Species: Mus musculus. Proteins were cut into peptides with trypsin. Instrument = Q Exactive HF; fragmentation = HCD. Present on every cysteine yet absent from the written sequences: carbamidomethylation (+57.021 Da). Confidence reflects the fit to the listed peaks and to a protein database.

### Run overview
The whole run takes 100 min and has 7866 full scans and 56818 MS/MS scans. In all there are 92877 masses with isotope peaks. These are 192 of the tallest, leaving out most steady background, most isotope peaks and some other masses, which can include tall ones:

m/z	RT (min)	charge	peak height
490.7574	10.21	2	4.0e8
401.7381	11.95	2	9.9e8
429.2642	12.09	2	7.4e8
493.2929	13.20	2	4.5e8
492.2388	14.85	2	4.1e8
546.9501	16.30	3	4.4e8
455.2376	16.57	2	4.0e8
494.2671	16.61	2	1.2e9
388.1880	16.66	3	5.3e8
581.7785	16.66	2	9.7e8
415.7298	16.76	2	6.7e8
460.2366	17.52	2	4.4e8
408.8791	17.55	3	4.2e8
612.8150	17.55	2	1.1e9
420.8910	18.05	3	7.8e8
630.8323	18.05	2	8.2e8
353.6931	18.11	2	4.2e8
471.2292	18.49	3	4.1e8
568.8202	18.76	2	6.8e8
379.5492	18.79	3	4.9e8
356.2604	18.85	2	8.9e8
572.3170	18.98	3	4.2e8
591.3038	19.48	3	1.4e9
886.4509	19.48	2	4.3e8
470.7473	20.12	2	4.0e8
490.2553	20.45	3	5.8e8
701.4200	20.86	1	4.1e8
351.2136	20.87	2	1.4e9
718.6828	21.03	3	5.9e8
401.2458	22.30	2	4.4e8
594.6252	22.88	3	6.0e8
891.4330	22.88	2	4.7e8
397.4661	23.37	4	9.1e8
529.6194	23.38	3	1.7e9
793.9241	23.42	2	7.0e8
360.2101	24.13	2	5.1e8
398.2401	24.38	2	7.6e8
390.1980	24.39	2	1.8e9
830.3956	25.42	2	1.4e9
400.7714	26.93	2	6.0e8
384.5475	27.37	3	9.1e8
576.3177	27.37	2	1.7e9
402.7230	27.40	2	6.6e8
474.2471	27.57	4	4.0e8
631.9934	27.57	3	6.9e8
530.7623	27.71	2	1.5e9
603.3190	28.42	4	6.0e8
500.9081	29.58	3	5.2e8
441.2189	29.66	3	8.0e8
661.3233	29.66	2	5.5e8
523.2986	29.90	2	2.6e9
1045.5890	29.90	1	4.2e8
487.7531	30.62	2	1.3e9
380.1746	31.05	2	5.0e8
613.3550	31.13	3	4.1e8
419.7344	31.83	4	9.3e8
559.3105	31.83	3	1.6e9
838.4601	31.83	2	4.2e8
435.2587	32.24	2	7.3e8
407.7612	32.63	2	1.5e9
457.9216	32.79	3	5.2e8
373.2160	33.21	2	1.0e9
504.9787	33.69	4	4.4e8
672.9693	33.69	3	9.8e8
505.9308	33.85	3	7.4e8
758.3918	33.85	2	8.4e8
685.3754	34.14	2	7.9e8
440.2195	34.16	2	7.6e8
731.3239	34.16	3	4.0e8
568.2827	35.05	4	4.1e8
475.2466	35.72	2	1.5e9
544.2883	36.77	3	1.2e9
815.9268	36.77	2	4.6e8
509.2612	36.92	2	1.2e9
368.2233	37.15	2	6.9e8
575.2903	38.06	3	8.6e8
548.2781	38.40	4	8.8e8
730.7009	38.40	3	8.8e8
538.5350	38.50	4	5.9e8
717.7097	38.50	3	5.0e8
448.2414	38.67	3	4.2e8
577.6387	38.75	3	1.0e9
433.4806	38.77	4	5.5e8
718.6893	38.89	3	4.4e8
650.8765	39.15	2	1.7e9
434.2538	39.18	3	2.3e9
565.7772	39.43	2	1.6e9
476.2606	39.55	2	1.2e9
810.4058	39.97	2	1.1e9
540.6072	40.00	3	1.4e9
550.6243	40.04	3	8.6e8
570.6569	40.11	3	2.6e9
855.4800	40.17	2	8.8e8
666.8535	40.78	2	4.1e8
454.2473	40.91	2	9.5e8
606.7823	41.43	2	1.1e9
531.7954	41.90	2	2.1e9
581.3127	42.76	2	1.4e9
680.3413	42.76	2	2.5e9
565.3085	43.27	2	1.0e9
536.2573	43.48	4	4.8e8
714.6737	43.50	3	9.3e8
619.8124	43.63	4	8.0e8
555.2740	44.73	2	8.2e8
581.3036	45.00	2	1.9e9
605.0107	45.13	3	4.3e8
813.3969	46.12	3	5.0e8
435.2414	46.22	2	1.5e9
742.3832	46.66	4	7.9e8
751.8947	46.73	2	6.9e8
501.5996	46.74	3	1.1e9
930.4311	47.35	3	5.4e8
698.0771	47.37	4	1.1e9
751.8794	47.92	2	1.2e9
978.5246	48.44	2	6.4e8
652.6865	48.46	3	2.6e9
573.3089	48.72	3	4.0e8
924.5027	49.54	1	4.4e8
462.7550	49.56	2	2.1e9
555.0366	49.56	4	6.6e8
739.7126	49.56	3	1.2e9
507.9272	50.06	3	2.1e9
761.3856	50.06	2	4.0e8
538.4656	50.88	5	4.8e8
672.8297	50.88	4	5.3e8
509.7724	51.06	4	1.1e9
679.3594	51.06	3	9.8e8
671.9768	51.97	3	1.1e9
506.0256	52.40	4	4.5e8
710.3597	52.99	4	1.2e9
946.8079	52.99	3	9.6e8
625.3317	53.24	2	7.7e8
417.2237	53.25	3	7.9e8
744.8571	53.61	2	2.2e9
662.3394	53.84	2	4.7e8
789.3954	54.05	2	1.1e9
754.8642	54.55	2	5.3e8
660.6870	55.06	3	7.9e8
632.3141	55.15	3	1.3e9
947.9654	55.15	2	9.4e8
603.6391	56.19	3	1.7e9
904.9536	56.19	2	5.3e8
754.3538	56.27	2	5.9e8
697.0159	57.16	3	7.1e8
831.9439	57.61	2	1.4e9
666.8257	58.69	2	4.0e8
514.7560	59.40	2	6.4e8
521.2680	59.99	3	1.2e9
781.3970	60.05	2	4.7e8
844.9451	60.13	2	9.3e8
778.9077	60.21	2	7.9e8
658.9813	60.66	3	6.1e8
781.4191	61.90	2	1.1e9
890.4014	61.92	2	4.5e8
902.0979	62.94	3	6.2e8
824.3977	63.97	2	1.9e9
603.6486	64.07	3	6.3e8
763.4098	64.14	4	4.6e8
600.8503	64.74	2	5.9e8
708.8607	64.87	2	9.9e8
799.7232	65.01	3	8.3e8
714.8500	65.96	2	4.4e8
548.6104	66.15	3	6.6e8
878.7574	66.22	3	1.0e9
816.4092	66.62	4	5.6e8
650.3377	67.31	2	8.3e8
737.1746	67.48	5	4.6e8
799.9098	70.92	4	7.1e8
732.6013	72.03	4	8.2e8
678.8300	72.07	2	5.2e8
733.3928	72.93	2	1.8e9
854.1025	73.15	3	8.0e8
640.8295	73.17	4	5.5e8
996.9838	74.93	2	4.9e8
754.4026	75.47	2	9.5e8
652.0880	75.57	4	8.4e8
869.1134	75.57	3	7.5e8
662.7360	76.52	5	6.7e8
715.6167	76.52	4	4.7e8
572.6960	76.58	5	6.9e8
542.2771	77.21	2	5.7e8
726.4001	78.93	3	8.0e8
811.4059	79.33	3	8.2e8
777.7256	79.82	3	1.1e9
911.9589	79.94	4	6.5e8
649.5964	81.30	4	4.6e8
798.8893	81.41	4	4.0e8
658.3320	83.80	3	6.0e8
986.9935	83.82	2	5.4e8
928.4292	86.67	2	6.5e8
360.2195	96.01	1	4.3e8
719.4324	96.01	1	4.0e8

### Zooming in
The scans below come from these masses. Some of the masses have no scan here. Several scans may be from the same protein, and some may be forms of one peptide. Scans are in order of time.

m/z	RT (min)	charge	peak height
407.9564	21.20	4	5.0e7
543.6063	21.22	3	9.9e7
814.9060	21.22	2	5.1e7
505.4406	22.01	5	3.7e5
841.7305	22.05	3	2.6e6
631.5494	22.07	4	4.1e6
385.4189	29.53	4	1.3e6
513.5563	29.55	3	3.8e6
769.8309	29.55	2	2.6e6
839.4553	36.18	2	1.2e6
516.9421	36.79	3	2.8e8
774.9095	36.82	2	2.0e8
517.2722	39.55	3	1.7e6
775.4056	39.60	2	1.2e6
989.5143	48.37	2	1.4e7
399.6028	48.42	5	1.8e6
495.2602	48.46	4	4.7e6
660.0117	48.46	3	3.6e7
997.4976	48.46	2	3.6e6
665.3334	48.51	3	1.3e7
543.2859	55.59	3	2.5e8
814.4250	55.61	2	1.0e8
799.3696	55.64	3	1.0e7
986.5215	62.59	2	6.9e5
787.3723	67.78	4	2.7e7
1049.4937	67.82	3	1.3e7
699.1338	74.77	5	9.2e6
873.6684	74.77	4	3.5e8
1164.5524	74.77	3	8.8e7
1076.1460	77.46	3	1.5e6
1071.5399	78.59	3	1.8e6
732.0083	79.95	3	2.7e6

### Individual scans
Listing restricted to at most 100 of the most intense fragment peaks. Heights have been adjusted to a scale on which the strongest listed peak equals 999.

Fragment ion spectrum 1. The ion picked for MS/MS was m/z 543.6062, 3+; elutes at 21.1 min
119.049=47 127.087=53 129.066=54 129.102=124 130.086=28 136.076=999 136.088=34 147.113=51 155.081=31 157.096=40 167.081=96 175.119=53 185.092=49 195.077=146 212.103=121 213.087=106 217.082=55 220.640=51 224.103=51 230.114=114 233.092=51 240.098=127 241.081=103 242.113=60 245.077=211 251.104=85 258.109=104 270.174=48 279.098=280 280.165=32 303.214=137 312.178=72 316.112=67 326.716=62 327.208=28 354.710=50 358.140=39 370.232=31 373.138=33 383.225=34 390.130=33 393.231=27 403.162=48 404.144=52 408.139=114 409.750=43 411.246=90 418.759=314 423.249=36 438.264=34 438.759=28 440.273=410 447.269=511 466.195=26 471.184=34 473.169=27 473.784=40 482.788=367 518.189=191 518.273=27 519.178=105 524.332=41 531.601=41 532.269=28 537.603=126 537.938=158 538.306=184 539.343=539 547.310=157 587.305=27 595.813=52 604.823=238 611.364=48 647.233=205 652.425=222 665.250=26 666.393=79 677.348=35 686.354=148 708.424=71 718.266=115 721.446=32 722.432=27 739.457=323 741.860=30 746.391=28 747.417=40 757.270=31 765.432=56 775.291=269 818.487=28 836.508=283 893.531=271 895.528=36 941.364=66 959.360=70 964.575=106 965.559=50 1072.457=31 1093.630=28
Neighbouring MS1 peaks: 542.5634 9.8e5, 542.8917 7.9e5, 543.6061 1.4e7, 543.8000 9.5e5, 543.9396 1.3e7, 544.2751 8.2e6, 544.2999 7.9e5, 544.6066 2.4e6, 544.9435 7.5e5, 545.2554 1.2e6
Top candidate: QEYDEAGPSIVHRK [confident, 99%]
Explained peaks: {"147.113": "y1", "303.214": "y2", "440.273": "y3", "220.640": "y3^2+", "539.343": "y4", "270.174": "y4^2+", "652.425": "y5", "326.716": "y5^2+", "739.457": "y6", "370.232": "y6^2+", "836.508": "y7", "418.759": "y7^2+", "893.531": "y8", "447.269": "y8^2+", "964.575": "y9", "482.788": "y9^2+", "547.310": "y10^2+", "604.823": "y11^2+", "686.354": "y12^2+", "258.109": "b2", "741.860": "b13^2+", "129.102": "y1-H2O", "130.086": "y1-NH3", "423.249": "y3-NH3", "721.446": "y6-H2O", "722.432": "y6-NH3", "409.750": "y7-H2O^2+", "438.264": "y8-H2O^2+", "438.759": "y8-NH3^2+", "473.784": "y9-H2O^2+", "538.306": "y10-H2O^2+", "595.813": "y11-H2O^2+", "677.348": "y12-H2O^2+", "240.098": "b2-H2O", "241.081": "b2-NH3", "403.162": "b3-H2O", "404.144": "b3-NH3", "518.189": "b4-H2O", "519.178": "b4-NH3", "647.233": "b5-H2O", "718.266": "b6-H2O", "775.291": "b7-H2O", "1072.457": "b10-H2O", "230.114": "a2", "537.603": "prec-H2O^3+", "127.087": "internal-GP-CO", "129.066": "internal-AG", "155.081": "internal-GP", "157.096": "internal-PS-CO", "167.081": "internal-PS-H2O", "185.092": "internal-PS", "217.082": "internal-DE-CO", "224.103": "internal-GPS-H2O", "242.113": "internal-GPS", "245.077": "internal-DE", "251.104": "internal-YD-CO", "279.098": "internal-YD", "316.112": "internal-DEA", "373.138": "internal-DEAG", "390.130": "internal-EYD-H2O", "408.139": "internal-EYD", "136.076": "immonium Y", "537.938": "prec-H2O^3+ isotope"}

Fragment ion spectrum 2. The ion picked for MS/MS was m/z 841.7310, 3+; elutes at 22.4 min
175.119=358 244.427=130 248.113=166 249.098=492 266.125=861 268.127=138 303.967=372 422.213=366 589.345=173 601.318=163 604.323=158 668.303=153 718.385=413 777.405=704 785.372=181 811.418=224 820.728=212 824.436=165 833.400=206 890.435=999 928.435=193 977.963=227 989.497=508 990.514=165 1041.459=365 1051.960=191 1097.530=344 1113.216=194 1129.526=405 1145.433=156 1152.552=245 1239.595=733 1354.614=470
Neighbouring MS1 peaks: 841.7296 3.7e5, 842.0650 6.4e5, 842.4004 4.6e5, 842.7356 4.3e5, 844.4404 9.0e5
Top candidate: HQGVM[+15.9949]VGMGQKDSYVGDEAQSKR [confident, 98%]
Explained peaks: {"175.119": "y1", "589.345": "y5", "718.385": "y6", "833.400": "y7", "890.435": "y8", "989.497": "y9", "1152.552": "y10", "1239.595": "y11", "1354.614": "y12", "928.435": "y17^2+", "977.963": "y18^2+", "1129.526": "y21^2+", "266.125": "b2", "422.213": "b4", "1041.459": "b10", "1097.530": "y21-CH4SO^2+", "248.113": "b2-H2O", "249.098": "b2-NH3", "604.323": "b6-CH4SO"}

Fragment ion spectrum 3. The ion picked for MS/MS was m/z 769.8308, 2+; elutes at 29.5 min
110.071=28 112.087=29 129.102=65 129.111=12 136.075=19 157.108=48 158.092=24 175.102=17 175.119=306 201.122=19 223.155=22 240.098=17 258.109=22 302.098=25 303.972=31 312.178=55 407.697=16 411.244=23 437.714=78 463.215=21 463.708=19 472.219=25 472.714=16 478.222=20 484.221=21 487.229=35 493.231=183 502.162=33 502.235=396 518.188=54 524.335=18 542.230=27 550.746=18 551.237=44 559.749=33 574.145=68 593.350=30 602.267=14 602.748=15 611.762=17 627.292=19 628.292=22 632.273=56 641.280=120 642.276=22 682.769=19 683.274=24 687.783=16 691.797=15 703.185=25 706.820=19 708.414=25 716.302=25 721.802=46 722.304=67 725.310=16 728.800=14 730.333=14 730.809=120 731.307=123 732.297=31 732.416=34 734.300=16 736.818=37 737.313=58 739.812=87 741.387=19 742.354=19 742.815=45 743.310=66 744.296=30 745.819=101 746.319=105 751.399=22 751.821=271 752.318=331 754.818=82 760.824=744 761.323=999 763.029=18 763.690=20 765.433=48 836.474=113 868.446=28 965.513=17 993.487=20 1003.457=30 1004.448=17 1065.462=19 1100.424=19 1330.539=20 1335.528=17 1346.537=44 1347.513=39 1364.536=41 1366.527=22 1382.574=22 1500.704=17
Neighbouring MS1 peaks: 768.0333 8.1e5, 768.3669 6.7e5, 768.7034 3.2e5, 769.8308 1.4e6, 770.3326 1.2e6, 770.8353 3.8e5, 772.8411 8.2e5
Against scan 1, this peptide measures about 90.15 Da lighter. Shared peaks include that scan's b2. Moved by the same mass, divided by the ion's charge: that scan's y11^2+ to 559.749 (y10^2+ here), y12^2+ to 641.280 (y11^2+ here).
Top candidate: QEYDEAGPSIVHR with a calcium ion in place of two protons (+37.947 Da); the site is not settled [fairly confident, 90%]
Explained peaks: {"175.119": "y1", "312.178": "y2", "411.244": "y3", "524.335": "y4", "708.414": "y6", "765.433": "y7", "836.474": "y8", "965.513": "y9", "559.749": "y10^2+", "641.280": "y11^2+", "258.109": "b2", "574.145": "b4", "703.185": "b5", "1364.536": "b12", "682.769": "b12^2+", "157.108": "y1-H2O", "158.092": "y1-NH3", "593.350": "y5-H2O", "550.746": "y10-H2O^2+", "551.237": "y10-NH3^2+", "632.273": "y11-H2O^2+", "240.098": "b2-H2O", "1346.537": "b12-H2O", "1347.513": "b12-NH3", "760.824": "prec-H2O^2+", "761.323": "prec-NH3^2+", "201.122": "internal-SI", "110.071": "immonium H", "112.087": "immonium R-NH3", "136.075": "immonium Y", "683.274": "b12^2+ isotope"}

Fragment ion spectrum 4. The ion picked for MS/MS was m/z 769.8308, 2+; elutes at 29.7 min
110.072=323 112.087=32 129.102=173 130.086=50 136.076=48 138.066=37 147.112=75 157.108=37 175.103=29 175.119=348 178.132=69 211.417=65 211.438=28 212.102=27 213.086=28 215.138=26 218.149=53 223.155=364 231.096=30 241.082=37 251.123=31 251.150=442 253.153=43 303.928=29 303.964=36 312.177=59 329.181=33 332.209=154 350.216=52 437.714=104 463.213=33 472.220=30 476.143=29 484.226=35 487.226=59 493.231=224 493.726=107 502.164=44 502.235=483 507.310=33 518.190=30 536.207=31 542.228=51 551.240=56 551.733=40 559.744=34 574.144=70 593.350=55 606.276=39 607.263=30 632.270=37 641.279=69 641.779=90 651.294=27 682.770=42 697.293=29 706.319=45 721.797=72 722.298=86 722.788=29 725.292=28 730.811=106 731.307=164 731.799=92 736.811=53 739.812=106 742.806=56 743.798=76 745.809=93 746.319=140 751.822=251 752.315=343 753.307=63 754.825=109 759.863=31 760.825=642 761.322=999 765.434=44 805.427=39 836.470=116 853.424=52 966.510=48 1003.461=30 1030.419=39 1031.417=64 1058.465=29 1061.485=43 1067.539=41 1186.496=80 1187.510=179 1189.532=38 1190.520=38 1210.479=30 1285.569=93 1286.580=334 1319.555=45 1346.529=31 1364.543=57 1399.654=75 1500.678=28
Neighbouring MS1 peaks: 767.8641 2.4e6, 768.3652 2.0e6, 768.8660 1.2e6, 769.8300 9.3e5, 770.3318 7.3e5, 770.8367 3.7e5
Same precursor as scan 3 and at about the same time. A modification may sit on another residue here, which would move the fragments between the two sites. Recurring here: scan 3's b12, b12^2+, y1, y2, y7, y8, y10^2+ and y11^2+.
Top candidate: QEYDEAGPSIVHR + a calcium ion in place of two protons (+37.947 Da) (site open) [fairly confident, 90%]
Explained peaks: {"175.119": "y1", "312.177": "y2", "765.434": "y7", "836.470": "y8", "1003.461": "y9", "502.235": "y9^2+", "559.744": "y10^2+", "641.279": "y11^2+", "1364.543": "b12", "682.770": "b12^2+", "157.108": "y1-H2O", "507.310": "y4-NH3", "593.350": "y5-H2O", "493.231": "y9-H2O^2+", "493.726": "y9-NH3^2+", "551.240": "y10-NH3^2+", "632.270": "y11-H2O^2+", "697.293": "y12-NH3^2+", "241.082": "b2-NH3", "518.190": "b4-H2O", "1346.529": "b12-H2O", "760.825": "prec-H2O^2+", "761.322": "prec-NH3^2+", "350.216": "internal-IVH", "110.072": "immonium H", "112.087": "immonium R-NH3", "136.076": "immonium Y", "641.779": "y11^2+ isotope"}

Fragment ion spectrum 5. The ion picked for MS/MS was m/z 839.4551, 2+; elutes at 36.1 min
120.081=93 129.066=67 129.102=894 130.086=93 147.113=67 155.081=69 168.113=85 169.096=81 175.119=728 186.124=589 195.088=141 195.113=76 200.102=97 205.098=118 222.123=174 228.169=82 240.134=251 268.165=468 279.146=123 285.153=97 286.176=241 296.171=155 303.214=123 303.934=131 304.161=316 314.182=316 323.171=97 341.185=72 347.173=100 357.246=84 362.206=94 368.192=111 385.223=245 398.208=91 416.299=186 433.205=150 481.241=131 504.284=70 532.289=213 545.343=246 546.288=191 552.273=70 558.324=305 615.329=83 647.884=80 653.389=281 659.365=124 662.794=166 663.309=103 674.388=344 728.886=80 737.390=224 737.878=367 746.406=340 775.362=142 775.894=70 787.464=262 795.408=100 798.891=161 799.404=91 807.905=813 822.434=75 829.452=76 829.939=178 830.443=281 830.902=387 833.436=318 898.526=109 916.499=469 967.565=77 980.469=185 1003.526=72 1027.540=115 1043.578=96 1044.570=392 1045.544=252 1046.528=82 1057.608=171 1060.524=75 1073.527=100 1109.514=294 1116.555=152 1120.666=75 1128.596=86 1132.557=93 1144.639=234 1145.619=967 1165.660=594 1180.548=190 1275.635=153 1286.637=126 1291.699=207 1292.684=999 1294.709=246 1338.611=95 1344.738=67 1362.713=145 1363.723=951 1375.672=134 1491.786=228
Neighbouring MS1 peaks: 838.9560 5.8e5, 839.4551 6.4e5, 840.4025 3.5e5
Top candidate: none found

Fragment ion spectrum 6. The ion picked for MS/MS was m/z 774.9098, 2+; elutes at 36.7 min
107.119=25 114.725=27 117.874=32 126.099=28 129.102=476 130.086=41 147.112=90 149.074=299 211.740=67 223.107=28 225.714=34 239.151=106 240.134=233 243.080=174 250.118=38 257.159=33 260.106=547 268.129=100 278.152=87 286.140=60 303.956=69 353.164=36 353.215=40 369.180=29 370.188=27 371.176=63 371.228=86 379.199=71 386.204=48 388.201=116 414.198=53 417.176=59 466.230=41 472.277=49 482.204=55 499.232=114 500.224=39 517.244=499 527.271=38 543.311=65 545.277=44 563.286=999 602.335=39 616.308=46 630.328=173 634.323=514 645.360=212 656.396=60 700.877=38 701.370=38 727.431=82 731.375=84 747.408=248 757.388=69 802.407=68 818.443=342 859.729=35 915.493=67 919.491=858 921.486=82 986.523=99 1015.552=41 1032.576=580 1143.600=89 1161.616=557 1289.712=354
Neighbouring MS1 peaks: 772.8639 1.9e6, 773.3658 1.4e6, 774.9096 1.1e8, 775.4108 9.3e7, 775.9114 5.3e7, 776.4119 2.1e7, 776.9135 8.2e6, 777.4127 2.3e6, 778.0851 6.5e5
Top candidate: MQKEITALAPSTMK [confident, 99%]
Explained peaks: {"147.112": "y1", "278.152": "y2", "379.199": "y3", "466.230": "y4", "563.286": "y5", "634.323": "y6", "747.408": "y7", "818.443": "y8", "919.491": "y9", "1032.576": "y10", "1161.616": "y11", "1289.712": "y12", "645.360": "y12^2+", "260.106": "b2", "388.201": "b3", "517.244": "b4", "630.328": "b5", "731.375": "b6", "802.407": "b7", "915.493": "b8", "986.523": "b9", "129.102": "y1-H2O", "130.086": "y1-NH3", "545.277": "y5-H2O", "616.308": "y6-H2O", "1015.552": "y10-NH3", "1143.600": "y11-H2O", "700.877": "y13-NH3^2+", "243.080": "b2-NH3", "370.188": "b3-H2O", "371.176": "b3-NH3", "499.232": "b4-H2O", "602.335": "a5", "257.159": "internal-QK", "268.129": "internal-PST-H2O", "286.140": "internal-PST", "353.215": "internal-ALAP", "371.228": "internal-KEI", "386.204": "internal-QKE", "472.277": "internal-KEIT"}

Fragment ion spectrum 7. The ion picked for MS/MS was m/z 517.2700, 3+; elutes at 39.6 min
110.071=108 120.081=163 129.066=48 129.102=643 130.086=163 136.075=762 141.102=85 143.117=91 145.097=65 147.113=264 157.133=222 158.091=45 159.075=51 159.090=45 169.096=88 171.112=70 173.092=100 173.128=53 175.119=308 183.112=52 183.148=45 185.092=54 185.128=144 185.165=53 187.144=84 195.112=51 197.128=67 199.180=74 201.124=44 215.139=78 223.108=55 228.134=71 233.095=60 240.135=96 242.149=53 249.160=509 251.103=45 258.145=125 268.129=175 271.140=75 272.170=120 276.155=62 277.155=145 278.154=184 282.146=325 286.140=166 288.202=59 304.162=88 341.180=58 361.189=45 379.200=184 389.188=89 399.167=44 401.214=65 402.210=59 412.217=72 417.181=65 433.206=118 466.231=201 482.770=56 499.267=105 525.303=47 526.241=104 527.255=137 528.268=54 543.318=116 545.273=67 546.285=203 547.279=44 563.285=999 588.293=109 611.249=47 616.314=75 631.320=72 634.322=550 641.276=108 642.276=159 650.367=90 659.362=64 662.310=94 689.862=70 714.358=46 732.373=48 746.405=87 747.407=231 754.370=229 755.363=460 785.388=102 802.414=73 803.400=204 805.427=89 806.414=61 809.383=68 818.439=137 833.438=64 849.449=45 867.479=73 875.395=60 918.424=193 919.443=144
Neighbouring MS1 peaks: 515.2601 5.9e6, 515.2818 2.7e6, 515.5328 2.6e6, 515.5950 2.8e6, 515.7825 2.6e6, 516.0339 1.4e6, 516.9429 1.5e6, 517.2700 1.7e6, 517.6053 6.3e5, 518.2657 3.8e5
Relative to scan 6, the neutral mass is about 0.98 Da heavier. The peaks in common include scan 6's y1, y2, y3, y4, y5, y6, y7 and y8. Moved by the same mass: scan 6's b3 to 389.188, b5 to 631.320, b6 to 732.373, b7 to 803.400.
Top candidate: MQ[+0.9840]KEITALAPSTMK [fairly confident, 95%]
Explained peaks: {"147.113": "y1", "278.154": "y2", "379.200": "y3", "466.231": "y4", "563.285": "y5", "282.146": "y5^2+", "634.322": "y6", "747.407": "y7", "818.439": "y8", "389.188": "b3", "631.320": "b5", "732.373": "b6", "803.400": "b7", "402.210": "b7^2+", "129.102": "y1-H2O", "130.086": "y1-NH3", "545.273": "y5-H2O", "616.314": "y6-H2O", "401.214": "y8-NH3^2+", "251.103": "b4-NH3^2+", "714.358": "b6-H2O", "785.388": "b7-H2O", "233.095": "a2", "361.189": "a3", "268.129": "internal-PST-H2O", "286.140": "internal-PST", "417.181": "internal-PSTM"}

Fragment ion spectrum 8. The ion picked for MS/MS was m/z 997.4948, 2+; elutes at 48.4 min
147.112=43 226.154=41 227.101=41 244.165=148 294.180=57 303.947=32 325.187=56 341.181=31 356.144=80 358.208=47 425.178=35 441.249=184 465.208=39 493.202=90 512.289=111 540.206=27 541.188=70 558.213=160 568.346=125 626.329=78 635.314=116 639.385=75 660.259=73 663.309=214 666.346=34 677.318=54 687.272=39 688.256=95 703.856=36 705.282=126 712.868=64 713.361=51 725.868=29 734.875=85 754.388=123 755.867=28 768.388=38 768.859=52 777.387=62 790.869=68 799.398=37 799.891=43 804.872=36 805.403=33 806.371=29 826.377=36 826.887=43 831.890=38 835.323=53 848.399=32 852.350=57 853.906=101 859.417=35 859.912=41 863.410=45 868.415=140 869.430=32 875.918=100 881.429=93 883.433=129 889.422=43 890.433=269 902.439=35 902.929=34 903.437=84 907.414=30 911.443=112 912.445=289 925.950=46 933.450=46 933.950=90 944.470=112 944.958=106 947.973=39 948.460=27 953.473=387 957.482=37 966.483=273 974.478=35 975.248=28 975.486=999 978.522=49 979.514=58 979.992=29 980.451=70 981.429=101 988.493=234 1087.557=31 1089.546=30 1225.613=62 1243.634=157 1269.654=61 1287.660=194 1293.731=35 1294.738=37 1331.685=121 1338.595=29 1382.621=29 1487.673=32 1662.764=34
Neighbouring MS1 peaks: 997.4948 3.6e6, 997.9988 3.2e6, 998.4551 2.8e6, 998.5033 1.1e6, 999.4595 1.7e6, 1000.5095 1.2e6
Top candidate: VAPEEHPTLLTEAPLNPK with a calcium ion in place of two protons (+37.947 Da) (unlocalised) [fairly confident, 90%]
Explained peaks: {"147.112": "y1", "244.165": "y2", "358.208": "y3", "568.346": "y5", "639.385": "y6", "806.371": "y7", "907.414": "y8", "1331.685": "y12", "666.346": "y12^2+", "734.875": "y13^2+", "799.398": "y14^2+", "912.445": "y16^2+", "947.973": "y17^2+", "663.309": "b6", "875.918": "b16^2+", "226.154": "y2-H2O", "341.181": "y3-NH3", "725.868": "y13-H2O^2+", "903.437": "y16-H2O^2+", "635.314": "a6", "988.493": "prec-H2O^2+", "325.187": "internal-PLN", "356.144": "internal-PEE", "465.208": "internal-EHPT", "493.202": "internal-PEEH"}

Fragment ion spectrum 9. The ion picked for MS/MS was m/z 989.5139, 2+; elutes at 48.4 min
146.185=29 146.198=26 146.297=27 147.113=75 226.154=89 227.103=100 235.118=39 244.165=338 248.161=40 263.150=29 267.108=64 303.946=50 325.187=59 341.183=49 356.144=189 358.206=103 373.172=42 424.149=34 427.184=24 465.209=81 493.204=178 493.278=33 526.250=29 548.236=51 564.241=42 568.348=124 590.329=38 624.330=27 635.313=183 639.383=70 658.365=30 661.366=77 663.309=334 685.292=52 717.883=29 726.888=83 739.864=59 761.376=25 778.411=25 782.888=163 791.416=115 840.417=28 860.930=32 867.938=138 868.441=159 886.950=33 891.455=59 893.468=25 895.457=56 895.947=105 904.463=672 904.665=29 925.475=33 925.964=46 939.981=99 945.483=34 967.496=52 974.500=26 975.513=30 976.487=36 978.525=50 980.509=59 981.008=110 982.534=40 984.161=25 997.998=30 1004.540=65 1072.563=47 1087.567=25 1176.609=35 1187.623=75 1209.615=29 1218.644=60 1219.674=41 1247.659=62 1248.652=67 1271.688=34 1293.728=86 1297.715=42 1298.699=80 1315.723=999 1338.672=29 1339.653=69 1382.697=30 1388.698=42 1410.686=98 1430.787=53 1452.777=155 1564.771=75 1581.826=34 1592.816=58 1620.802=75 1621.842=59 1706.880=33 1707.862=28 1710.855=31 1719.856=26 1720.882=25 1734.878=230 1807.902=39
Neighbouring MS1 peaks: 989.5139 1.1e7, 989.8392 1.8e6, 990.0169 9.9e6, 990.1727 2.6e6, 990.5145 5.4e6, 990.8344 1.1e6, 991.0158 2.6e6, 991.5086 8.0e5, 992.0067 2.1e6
Against scan 8, the neutral mass is about 15.96 Da lighter. Recurring here: that scan's b6, y1, y2, y3, y5 and y6. Moved by the same mass, divided by the ion's charge: that scan's b16^2+ to 867.938, y8 to 891.455, y12 to 1315.723, y12^2+ to 658.365, y13^2+ to 726.888.
Top candidate: VAPEEHPTLLTEAPLNPK plus a sodium ion in place of a proton (+21.982 Da), site not determined [fairly confident, 90%]
Explained peaks: {"147.113": "y1", "244.165": "y2", "358.206": "y3", "568.348": "y5", "639.383": "y6", "891.455": "y8", "1004.540": "y9", "1315.723": "y12", "658.365": "y12^2+", "1452.777": "y13", "726.888": "y13^2+", "1581.826": "y14", "791.416": "y14^2+", "1710.855": "y15", "1807.902": "y16", "904.463": "y16^2+", "939.981": "y17^2+", "526.250": "b5", "663.309": "b6", "974.500": "b9", "1087.567": "b10", "1339.653": "b12", "1410.686": "b13", "1734.878": "b16", "867.938": "b16^2+", "226.154": "y2-H2O", "341.183": "y3-NH3", "1297.715": "y12-H2O", "1298.699": "y12-NH3", "717.883": "y13-H2O^2+", "895.457": "y16-H2O^2+", "895.947": "y16-NH3^2+", "635.313": "a6", "1382.697": "a13", "1706.880": "a16", "980.509": "prec-H2O^2+", "981.008": "prec-NH3^2+", "227.103": "internal-PE", "235.118": "internal-HP", "267.108": "internal-EH", "325.187": "internal-PLN", "356.144": "internal-PEE", "427.184": "internal-APEE", "465.209": "internal-EHPT", "493.204": "internal-PEEH", "868.441": "b16^2+ isotope"}

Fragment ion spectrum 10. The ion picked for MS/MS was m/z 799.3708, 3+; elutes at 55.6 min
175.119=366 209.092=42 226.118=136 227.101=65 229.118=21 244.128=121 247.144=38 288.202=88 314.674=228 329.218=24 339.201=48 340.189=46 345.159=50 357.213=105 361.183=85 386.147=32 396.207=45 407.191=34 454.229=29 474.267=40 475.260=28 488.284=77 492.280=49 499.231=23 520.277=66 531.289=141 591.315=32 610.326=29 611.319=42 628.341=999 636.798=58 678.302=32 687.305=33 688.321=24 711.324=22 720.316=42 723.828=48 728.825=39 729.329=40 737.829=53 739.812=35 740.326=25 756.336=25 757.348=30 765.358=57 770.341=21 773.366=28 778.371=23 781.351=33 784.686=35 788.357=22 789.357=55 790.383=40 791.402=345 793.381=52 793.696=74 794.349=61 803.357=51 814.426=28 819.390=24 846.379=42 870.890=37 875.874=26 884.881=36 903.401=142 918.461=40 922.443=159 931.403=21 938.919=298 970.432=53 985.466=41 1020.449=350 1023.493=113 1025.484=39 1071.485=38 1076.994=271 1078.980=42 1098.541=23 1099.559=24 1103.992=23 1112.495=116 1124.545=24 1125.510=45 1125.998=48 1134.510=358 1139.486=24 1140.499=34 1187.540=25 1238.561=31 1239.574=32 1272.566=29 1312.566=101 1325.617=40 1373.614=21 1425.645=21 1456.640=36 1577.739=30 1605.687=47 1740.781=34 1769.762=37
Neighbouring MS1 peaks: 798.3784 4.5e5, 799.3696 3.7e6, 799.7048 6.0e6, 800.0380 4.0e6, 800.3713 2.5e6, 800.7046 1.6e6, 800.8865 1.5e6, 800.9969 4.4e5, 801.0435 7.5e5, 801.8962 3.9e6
Top candidate: unidentified

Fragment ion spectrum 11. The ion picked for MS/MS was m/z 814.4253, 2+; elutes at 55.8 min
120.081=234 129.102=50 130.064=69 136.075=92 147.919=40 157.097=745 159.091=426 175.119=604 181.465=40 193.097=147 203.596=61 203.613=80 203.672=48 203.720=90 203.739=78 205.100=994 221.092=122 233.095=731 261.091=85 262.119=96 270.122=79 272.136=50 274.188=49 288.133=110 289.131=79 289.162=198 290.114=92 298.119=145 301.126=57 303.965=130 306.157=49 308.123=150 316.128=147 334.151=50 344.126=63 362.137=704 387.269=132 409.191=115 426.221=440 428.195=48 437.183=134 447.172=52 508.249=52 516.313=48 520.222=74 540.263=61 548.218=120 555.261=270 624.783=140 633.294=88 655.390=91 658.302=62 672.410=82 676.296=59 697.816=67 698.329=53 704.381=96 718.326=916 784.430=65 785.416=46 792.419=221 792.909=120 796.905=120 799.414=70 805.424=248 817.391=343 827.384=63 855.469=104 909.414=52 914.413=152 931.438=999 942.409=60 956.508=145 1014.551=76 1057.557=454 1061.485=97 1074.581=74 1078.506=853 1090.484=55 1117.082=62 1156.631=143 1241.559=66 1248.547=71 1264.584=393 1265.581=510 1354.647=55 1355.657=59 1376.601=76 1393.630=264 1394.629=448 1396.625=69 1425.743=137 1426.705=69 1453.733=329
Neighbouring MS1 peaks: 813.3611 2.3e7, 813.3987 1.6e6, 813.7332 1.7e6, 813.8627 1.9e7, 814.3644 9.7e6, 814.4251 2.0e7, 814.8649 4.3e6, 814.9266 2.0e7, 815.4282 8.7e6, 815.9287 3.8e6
Top candidate: GYSFVTTAEREIVR [confident, 99%]
Explained peaks: {"175.119": "y1", "274.188": "y2", "387.269": "y3", "516.313": "y4", "672.410": "y5", "1074.581": "y9", "704.381": "y12^2+", "221.092": "b2", "308.123": "b3", "827.384": "b8", "1241.559": "b11", "1354.647": "b12", "1453.733": "b13", "655.390": "y5-NH3", "784.430": "y6-NH3", "855.469": "y7-NH3", "956.508": "y8-NH3", "1057.557": "y9-NH3", "1156.631": "y10-NH3", "290.114": "b3-H2O", "437.183": "b4-H2O", "193.097": "a2", "805.424": "prec-H2O^2+", "120.081": "immonium F", "136.075": "immonium Y", "1355.657": "b12 isotope"}
Probably mixed in: TMEWFNVYEHNR (2+), giving b2 233.095, y2 289.162, b3 362.137, y3 426.221, b4 548.218, y4 555.261, y5 718.326, y6 817.391, y7 931.438, y8 1078.506, y9 1264.584, y10 1393.630

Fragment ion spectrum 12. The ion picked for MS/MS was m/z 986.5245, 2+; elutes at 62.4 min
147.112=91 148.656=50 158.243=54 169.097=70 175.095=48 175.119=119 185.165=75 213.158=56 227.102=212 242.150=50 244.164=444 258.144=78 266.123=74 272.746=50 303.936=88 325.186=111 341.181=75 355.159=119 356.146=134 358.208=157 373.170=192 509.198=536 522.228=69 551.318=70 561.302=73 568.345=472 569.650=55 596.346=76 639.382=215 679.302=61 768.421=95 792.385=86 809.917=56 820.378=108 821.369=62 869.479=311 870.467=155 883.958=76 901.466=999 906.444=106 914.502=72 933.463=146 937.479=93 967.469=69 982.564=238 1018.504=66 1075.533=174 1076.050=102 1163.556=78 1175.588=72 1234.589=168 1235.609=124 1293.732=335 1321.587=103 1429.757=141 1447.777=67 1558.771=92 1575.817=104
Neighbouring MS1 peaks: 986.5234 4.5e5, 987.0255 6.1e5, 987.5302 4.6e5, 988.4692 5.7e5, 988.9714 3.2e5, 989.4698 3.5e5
Top candidate: VAPEEH[+15.9949]PTLLTEAPLNPK [tentative, 40%]; or VAP[+15.9949]EEHPTLLTEAPLNPK [doubtful, 30%]
Positional isomers that this scan does not fully resolve.
Explained peaks, assuming the first: {"147.112": "y1", "244.164": "y2", "358.208": "y3", "568.345": "y5", "639.382": "y6", "768.421": "y7", "869.479": "y8", "982.564": "y9", "1293.732": "y12", "1575.817": "y14", "901.466": "y16^2+", "679.302": "b6", "341.181": "y3-NH3", "551.318": "y5-NH3", "1429.757": "y13-NH3", "169.097": "internal-AP", "227.102": "internal-PE", "325.186": "internal-PLN", "356.146": "internal-PEE", "509.198": "internal-PEEH[+15.9949]"}

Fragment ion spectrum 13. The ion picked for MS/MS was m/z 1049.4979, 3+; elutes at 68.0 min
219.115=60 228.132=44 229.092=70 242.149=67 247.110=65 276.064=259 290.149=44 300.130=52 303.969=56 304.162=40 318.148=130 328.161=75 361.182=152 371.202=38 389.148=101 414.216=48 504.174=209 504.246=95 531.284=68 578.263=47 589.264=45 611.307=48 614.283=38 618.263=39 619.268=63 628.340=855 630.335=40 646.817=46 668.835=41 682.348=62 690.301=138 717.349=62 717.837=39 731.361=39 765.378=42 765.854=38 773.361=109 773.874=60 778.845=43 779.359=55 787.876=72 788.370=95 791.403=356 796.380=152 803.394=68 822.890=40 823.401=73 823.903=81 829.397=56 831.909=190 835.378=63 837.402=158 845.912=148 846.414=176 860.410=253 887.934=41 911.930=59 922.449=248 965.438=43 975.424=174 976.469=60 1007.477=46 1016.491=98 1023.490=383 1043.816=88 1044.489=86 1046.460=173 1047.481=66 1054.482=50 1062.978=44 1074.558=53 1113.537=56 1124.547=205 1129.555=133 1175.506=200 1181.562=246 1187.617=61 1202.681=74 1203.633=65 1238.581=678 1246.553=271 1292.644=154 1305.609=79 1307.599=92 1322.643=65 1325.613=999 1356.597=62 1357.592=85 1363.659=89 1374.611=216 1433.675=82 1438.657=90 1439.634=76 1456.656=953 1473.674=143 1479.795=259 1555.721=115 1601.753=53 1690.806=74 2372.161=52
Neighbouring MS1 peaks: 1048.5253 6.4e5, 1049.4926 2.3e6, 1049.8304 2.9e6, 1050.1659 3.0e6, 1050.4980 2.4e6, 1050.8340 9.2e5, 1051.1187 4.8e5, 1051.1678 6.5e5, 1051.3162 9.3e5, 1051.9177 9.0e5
Top candidate: CDIDIRKDLYANNVMSGGTTMYPGIADR [confident, 99%]
Explained peaks: {"290.149": "y2", "361.182": "y3", "531.284": "y5", "628.340": "y6", "791.403": "y7", "922.449": "y8", "1023.490": "y9", "1124.547": "y10", "1181.562": "y11", "1238.581": "y12", "1325.613": "y13", "1456.656": "y14", "1555.721": "y15", "835.378": "y16^2+", "276.064": "b2", "389.148": "b3", "504.174": "b4", "773.361": "b6", "1016.491": "b8", "1129.555": "b9", "1292.644": "b10", "646.817": "b10^2+", "1363.659": "b11", "796.380": "b13^2+", "1690.806": "b14", "845.912": "b14^2+", "611.307": "y6-NH3", "1307.599": "y13-H2O", "1438.657": "y14-H2O", "1439.634": "y14-NH3", "787.876": "b13-NH3^2+", "837.402": "b14-NH3^2+", "1043.816": "prec-NH3^3+", "229.092": "internal-NN", "242.149": "internal-GIA", "300.130": "internal-ANN", "318.148": "internal-VMS", "328.161": "internal-NNV", "846.414": "b14^2+ isotope"}

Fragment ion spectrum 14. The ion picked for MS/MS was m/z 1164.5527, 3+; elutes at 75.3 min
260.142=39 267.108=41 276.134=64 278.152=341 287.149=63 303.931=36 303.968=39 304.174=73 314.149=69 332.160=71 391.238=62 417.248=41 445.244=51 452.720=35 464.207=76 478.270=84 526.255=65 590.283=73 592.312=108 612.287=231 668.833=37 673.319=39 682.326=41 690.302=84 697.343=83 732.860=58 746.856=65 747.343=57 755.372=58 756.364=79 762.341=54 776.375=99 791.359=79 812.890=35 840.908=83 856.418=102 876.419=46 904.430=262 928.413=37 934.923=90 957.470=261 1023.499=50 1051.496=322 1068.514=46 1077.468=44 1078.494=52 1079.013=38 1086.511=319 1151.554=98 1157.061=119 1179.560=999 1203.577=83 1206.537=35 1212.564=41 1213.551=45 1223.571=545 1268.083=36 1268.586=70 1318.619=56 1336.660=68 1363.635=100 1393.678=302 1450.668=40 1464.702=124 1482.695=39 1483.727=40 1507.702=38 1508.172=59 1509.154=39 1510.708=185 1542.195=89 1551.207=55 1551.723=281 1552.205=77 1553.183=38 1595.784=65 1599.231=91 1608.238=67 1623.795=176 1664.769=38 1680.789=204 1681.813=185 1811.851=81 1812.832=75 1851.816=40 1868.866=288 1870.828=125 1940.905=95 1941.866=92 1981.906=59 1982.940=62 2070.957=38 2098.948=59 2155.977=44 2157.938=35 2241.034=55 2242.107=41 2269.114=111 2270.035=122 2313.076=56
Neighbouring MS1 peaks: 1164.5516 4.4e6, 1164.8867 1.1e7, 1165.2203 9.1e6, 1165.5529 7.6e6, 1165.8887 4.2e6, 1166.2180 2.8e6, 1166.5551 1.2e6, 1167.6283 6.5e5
Top candidate: FRCPETLFQPSFIGMESAGIHETTYNSIMK [confident, 99%]
Explained peaks: {"278.152": "y2", "391.238": "y3", "478.270": "y4", "592.312": "y5", "755.372": "y6", "856.418": "y7", "957.470": "y8", "1086.511": "y9", "1223.571": "y10", "612.287": "y10^2+", "1336.660": "y11", "668.833": "y11^2+", "1393.678": "y12", "697.343": "y12^2+", "1464.702": "y13", "732.860": "y13^2+", "1551.723": "y14", "776.375": "y14^2+", "1868.866": "y17", "934.923": "y17^2+", "1981.906": "y18", "2313.076": "y21", "1157.061": "y21^2+", "304.174": "b2", "464.207": "b3", "690.302": "b5", "791.359": "b6", "904.430": "b7", "452.720": "b7^2+", "1051.496": "b8", "526.255": "b8^2+", "1179.560": "b9", "590.283": "b9^2+", "1363.635": "b11", "682.326": "b11^2+", "1510.708": "b12", "1623.795": "b13", "1680.789": "b14", "840.908": "b14^2+", "1811.851": "b15", "1940.905": "b16", "2098.948": "b18", "2155.977": "b19", "1078.494": "b19^2+", "2269.114": "b20", "1203.577": "b21^2+", "1268.083": "b22^2+", "1318.619": "b23^2+", "1450.668": "b25^2+", "1507.702": "b26^2+", "1551.207": "b27^2+", "260.142": "y2-H2O", "1068.514": "y9-H2O", "1206.537": "y10-NH3", "1851.816": "y17-NH3", "1212.564": "y22-NH3^2+", "287.149": "b2-NH3", "673.319": "b11-H2O^2+", "746.856": "b12-H2O^2+", "747.343": "b12-NH3^2+", "1542.195": "b27-H2O^2+", "1599.231": "b28-NH3^2+", "1664.769": "b29-NH3^2+", "1023.499": "a8", "267.108": "internal-HE", "276.134": "internal-FQ", "314.149": "internal-PSF-H2O", "332.160": "internal-PSF", "445.244": "internal-PSFI", "1268.586": "b22^2+ isotope"}

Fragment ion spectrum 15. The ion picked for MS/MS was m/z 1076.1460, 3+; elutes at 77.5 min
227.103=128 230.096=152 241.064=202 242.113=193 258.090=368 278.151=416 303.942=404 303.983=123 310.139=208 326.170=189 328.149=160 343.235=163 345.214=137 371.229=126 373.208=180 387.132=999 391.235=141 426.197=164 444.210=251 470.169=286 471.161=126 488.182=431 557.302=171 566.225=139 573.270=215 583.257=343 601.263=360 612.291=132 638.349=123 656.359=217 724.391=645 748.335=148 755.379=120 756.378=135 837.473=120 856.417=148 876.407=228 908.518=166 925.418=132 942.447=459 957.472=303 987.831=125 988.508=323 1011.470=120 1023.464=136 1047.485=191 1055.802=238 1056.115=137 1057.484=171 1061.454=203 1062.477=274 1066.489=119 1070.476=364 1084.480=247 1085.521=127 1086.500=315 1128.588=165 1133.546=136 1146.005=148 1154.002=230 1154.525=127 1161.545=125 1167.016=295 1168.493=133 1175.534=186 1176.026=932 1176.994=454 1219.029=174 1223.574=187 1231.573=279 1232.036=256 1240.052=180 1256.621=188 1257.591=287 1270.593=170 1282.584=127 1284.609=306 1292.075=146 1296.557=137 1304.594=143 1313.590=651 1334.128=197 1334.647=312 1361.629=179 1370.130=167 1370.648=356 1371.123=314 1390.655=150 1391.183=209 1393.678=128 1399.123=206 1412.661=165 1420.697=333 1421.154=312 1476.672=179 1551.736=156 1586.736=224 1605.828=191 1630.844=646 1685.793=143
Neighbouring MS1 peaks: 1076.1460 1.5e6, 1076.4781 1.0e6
Against scan 14, this peptide measures about 265.22 Da lighter. Shared peaks include that scan's y6, y7, y8, y9, y10, y10^2+, y12 and y14.
Top candidate: CPETLFQPSFIGMESAGIHETTYNSIMK + a potassium ion in place of a proton (+37.956 Da) (site open) [fairly confident, 90%]
Explained peaks: {"278.151": "y2", "391.235": "y3", "755.379": "y6", "856.417": "y7", "957.472": "y8", "1086.500": "y9", "1223.574": "y10", "612.291": "y10^2+", "1393.678": "y12", "1551.736": "y14", "1176.026": "y21^2+", "1240.052": "y22^2+", "1313.590": "y23^2+", "1370.130": "y24^2+", "258.090": "b2", "387.132": "b3", "488.182": "b4", "601.263": "b5", "748.335": "b6", "1167.016": "y21-H2O^2+", "1304.594": "y23-H2O^2+", "1361.629": "y24-NH3^2+", "1476.672": "y26-NH3^2+", "470.169": "b4-H2O", "583.257": "b5-H2O", "1176.994": "b21-H2O^2+", "230.096": "a2", "573.270": "a5", "1070.476": "prec-NH3^3+", "310.139": "internal-PET-H2O", "328.149": "internal-PET"}

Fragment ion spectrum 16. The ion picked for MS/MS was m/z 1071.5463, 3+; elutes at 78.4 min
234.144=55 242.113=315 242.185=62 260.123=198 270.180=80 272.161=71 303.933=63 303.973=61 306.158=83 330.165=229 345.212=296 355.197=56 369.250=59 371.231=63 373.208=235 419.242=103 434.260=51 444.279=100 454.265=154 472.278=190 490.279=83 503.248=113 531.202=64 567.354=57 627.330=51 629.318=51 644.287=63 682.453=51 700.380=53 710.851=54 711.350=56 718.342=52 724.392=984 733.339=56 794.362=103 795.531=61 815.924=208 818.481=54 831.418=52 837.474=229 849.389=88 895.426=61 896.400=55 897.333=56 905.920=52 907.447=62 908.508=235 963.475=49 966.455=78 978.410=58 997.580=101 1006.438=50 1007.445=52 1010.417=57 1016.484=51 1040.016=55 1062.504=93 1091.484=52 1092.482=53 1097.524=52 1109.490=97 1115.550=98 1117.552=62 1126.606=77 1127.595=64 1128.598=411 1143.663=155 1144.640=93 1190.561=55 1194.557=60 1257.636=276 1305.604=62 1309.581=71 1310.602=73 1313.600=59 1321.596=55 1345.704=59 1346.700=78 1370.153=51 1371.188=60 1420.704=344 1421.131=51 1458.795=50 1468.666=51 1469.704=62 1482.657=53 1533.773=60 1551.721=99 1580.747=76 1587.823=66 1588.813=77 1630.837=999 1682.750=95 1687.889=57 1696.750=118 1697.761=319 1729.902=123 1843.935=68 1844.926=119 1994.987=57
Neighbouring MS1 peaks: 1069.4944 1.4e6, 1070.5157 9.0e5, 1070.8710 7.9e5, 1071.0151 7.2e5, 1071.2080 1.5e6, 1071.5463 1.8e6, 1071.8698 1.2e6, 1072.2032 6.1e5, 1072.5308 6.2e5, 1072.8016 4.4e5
Top candidate: TTGIVLDSGDGVTH[+15.9949]NVPIYEGYALPHAIMR [leaning, 70%]
Explained peaks: {"306.158": "y2", "419.242": "y3", "490.279": "y4", "627.330": "y5", "724.392": "y6", "837.474": "y7", "908.508": "y8", "1128.598": "y10", "1257.636": "y11", "629.318": "y11^2+", "1420.704": "y12", "710.851": "y12^2+", "1533.773": "y13", "1630.837": "y14", "815.924": "y14^2+", "1729.902": "y15", "1843.935": "y16", "1127.595": "y20^2+", "1371.188": "y25^2+", "260.123": "b3", "373.208": "b4", "472.278": "b5", "700.380": "b7", "1016.484": "b11", "1115.550": "b12", "1305.604": "y24-H2O^2+", "242.113": "b3-H2O", "355.197": "b4-H2O", "454.265": "b5-H2O", "567.354": "b6-H2O", "733.339": "b15-H2O^2+", "831.418": "b17-H2O^2+", "1062.504": "b21-H2O^2+", "345.212": "a4", "444.279": "a5", "270.180": "internal-GIV", "272.161": "internal-TGI", "503.248": "internal-PIYE", "711.350": "y12^2+ isotope", "1844.926": "y16 isotope"}

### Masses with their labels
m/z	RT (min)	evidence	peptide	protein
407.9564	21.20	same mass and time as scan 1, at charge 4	QEYDEAGPSIVHRK	Acta1 (or a close relative)
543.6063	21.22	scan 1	QEYDEAGPSIVHRK	Acta1 (or a close relative)
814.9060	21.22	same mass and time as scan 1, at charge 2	QEYDEAGPSIVHRK	Acta1 (or a close relative)
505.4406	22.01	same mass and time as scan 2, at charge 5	HQGVM[+15.9949]VGMGQKDSYVGDEAQSKR	Acta1 (or a close relative)
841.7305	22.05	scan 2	HQGVM[+15.9949]VGMGQKDSYVGDEAQSKR	Acta1 (or a close relative)
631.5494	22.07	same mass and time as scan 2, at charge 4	HQGVM[+15.9949]VGMGQKDSYVGDEAQSKR	Acta1 (or a close relative)
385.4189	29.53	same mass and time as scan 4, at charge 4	QEYDEAGPSIVHR plus a calcium ion in place of two protons (+37.947 Da), site not determined	Acta1 (or a close relative)
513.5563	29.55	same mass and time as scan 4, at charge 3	QEYDEAGPSIVHR with a calcium ion in place of two protons (+37.947 Da); the site is not settled	Acta1 (or a close relative)
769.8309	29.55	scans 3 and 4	QEYDEAGPSIVHR and a calcium ion in place of two protons (+37.947 Da), position not fixed by the fragments	Acta1 (or a close relative)
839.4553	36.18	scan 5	unlabelled	-
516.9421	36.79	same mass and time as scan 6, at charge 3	MQKEITALAPSTMK	Acta1 (or a close relative)
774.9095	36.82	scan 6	MQKEITALAPSTMK	Acta1 (or a close relative)
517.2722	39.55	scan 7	MQ[+0.9840]KEITALAPSTMK	Acta1 (or a close relative)
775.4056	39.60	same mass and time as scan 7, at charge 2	MQ[+0.9840]KEITALAPSTMK	Acta1 (or a close relative)
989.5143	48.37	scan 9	VAPEEHPTLLTEAPLNPK with a sodium ion in place of a proton (+21.982 Da) (unlocalised)	Acta1 (or a close relative)
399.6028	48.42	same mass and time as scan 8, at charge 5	VAPEEHPTLLTEAPLNPK plus a calcium ion in place of two protons (+37.947 Da), site not determined	Acta1 (or a close relative)
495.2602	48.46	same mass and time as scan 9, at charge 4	VAPEEHPTLLTEAPLNPK + a sodium ion in place of a proton (+21.982 Da) (site open)	Acta1 (or a close relative)
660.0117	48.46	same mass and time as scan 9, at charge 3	VAPEEHPTLLTEAPLNPK and a sodium ion in place of a proton (+21.982 Da), position not fixed by the fragments	Acta1 (or a close relative)
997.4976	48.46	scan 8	VAPEEHPTLLTEAPLNPK plus a calcium ion in place of two protons (+37.947 Da), site not determined	Acta1 (or a close relative)
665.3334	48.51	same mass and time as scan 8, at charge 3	VAPEEHPTLLTEAPLNPK and a calcium ion in place of two protons (+37.947 Da), position not fixed by the fragments	Acta1 (or a close relative)
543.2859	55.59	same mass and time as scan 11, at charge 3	GYSFVTTAEREIVR	Acta1 (or a close relative)
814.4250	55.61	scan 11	GYSFVTTAEREIVR	Acta1 (or a close relative)
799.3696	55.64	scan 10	unlabelled	-
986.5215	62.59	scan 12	VAPEEH[+15.9949]PTLLTEAPLNPK (only a guess)	Acta1 (or a close relative), if the peptide is right
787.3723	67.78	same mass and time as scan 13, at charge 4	CDIDIRKDLYANNVMSGGTTMYPGIADR	Acta1
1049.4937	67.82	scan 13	CDIDIRKDLYANNVMSGGTTMYPGIADR	Acta1
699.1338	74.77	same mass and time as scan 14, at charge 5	FRCPETLFQPSFIGMESAGIHETTYNSIMK	Acta1 (or a close relative)
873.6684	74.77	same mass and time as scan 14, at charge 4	FRCPETLFQPSFIGMESAGIHETTYNSIMK	Acta1 (or a close relative)
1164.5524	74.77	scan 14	FRCPETLFQPSFIGMESAGIHETTYNSIMK	Acta1 (or a close relative)
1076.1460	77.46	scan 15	CPETLFQPSFIGMESAGIHETTYNSIMK, carrying a potassium ion in place of a proton (+37.956 Da) at an undetermined site	Acta1 (or a close relative)
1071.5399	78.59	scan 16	TTGIVLDSGDGVTH[+15.9949]NVPIYEGYALPHAIMR (uncertain)	Acta1 (or a close relative), if the peptide is right
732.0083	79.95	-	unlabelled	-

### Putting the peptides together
- Scans 1, 2, 3, 4, 6, 7, 8, 9, 11, 13, 14 and 15: 9 peptides of Actin, alpha skeletal muscle (Acta1, P68134). These scans cover residues 42-64, 98-115, 199-212, 257-328 and 362-375 of its 377 residues. 8 of the peptides could also come from a close relative. Scans 12 and 16 may belong here too.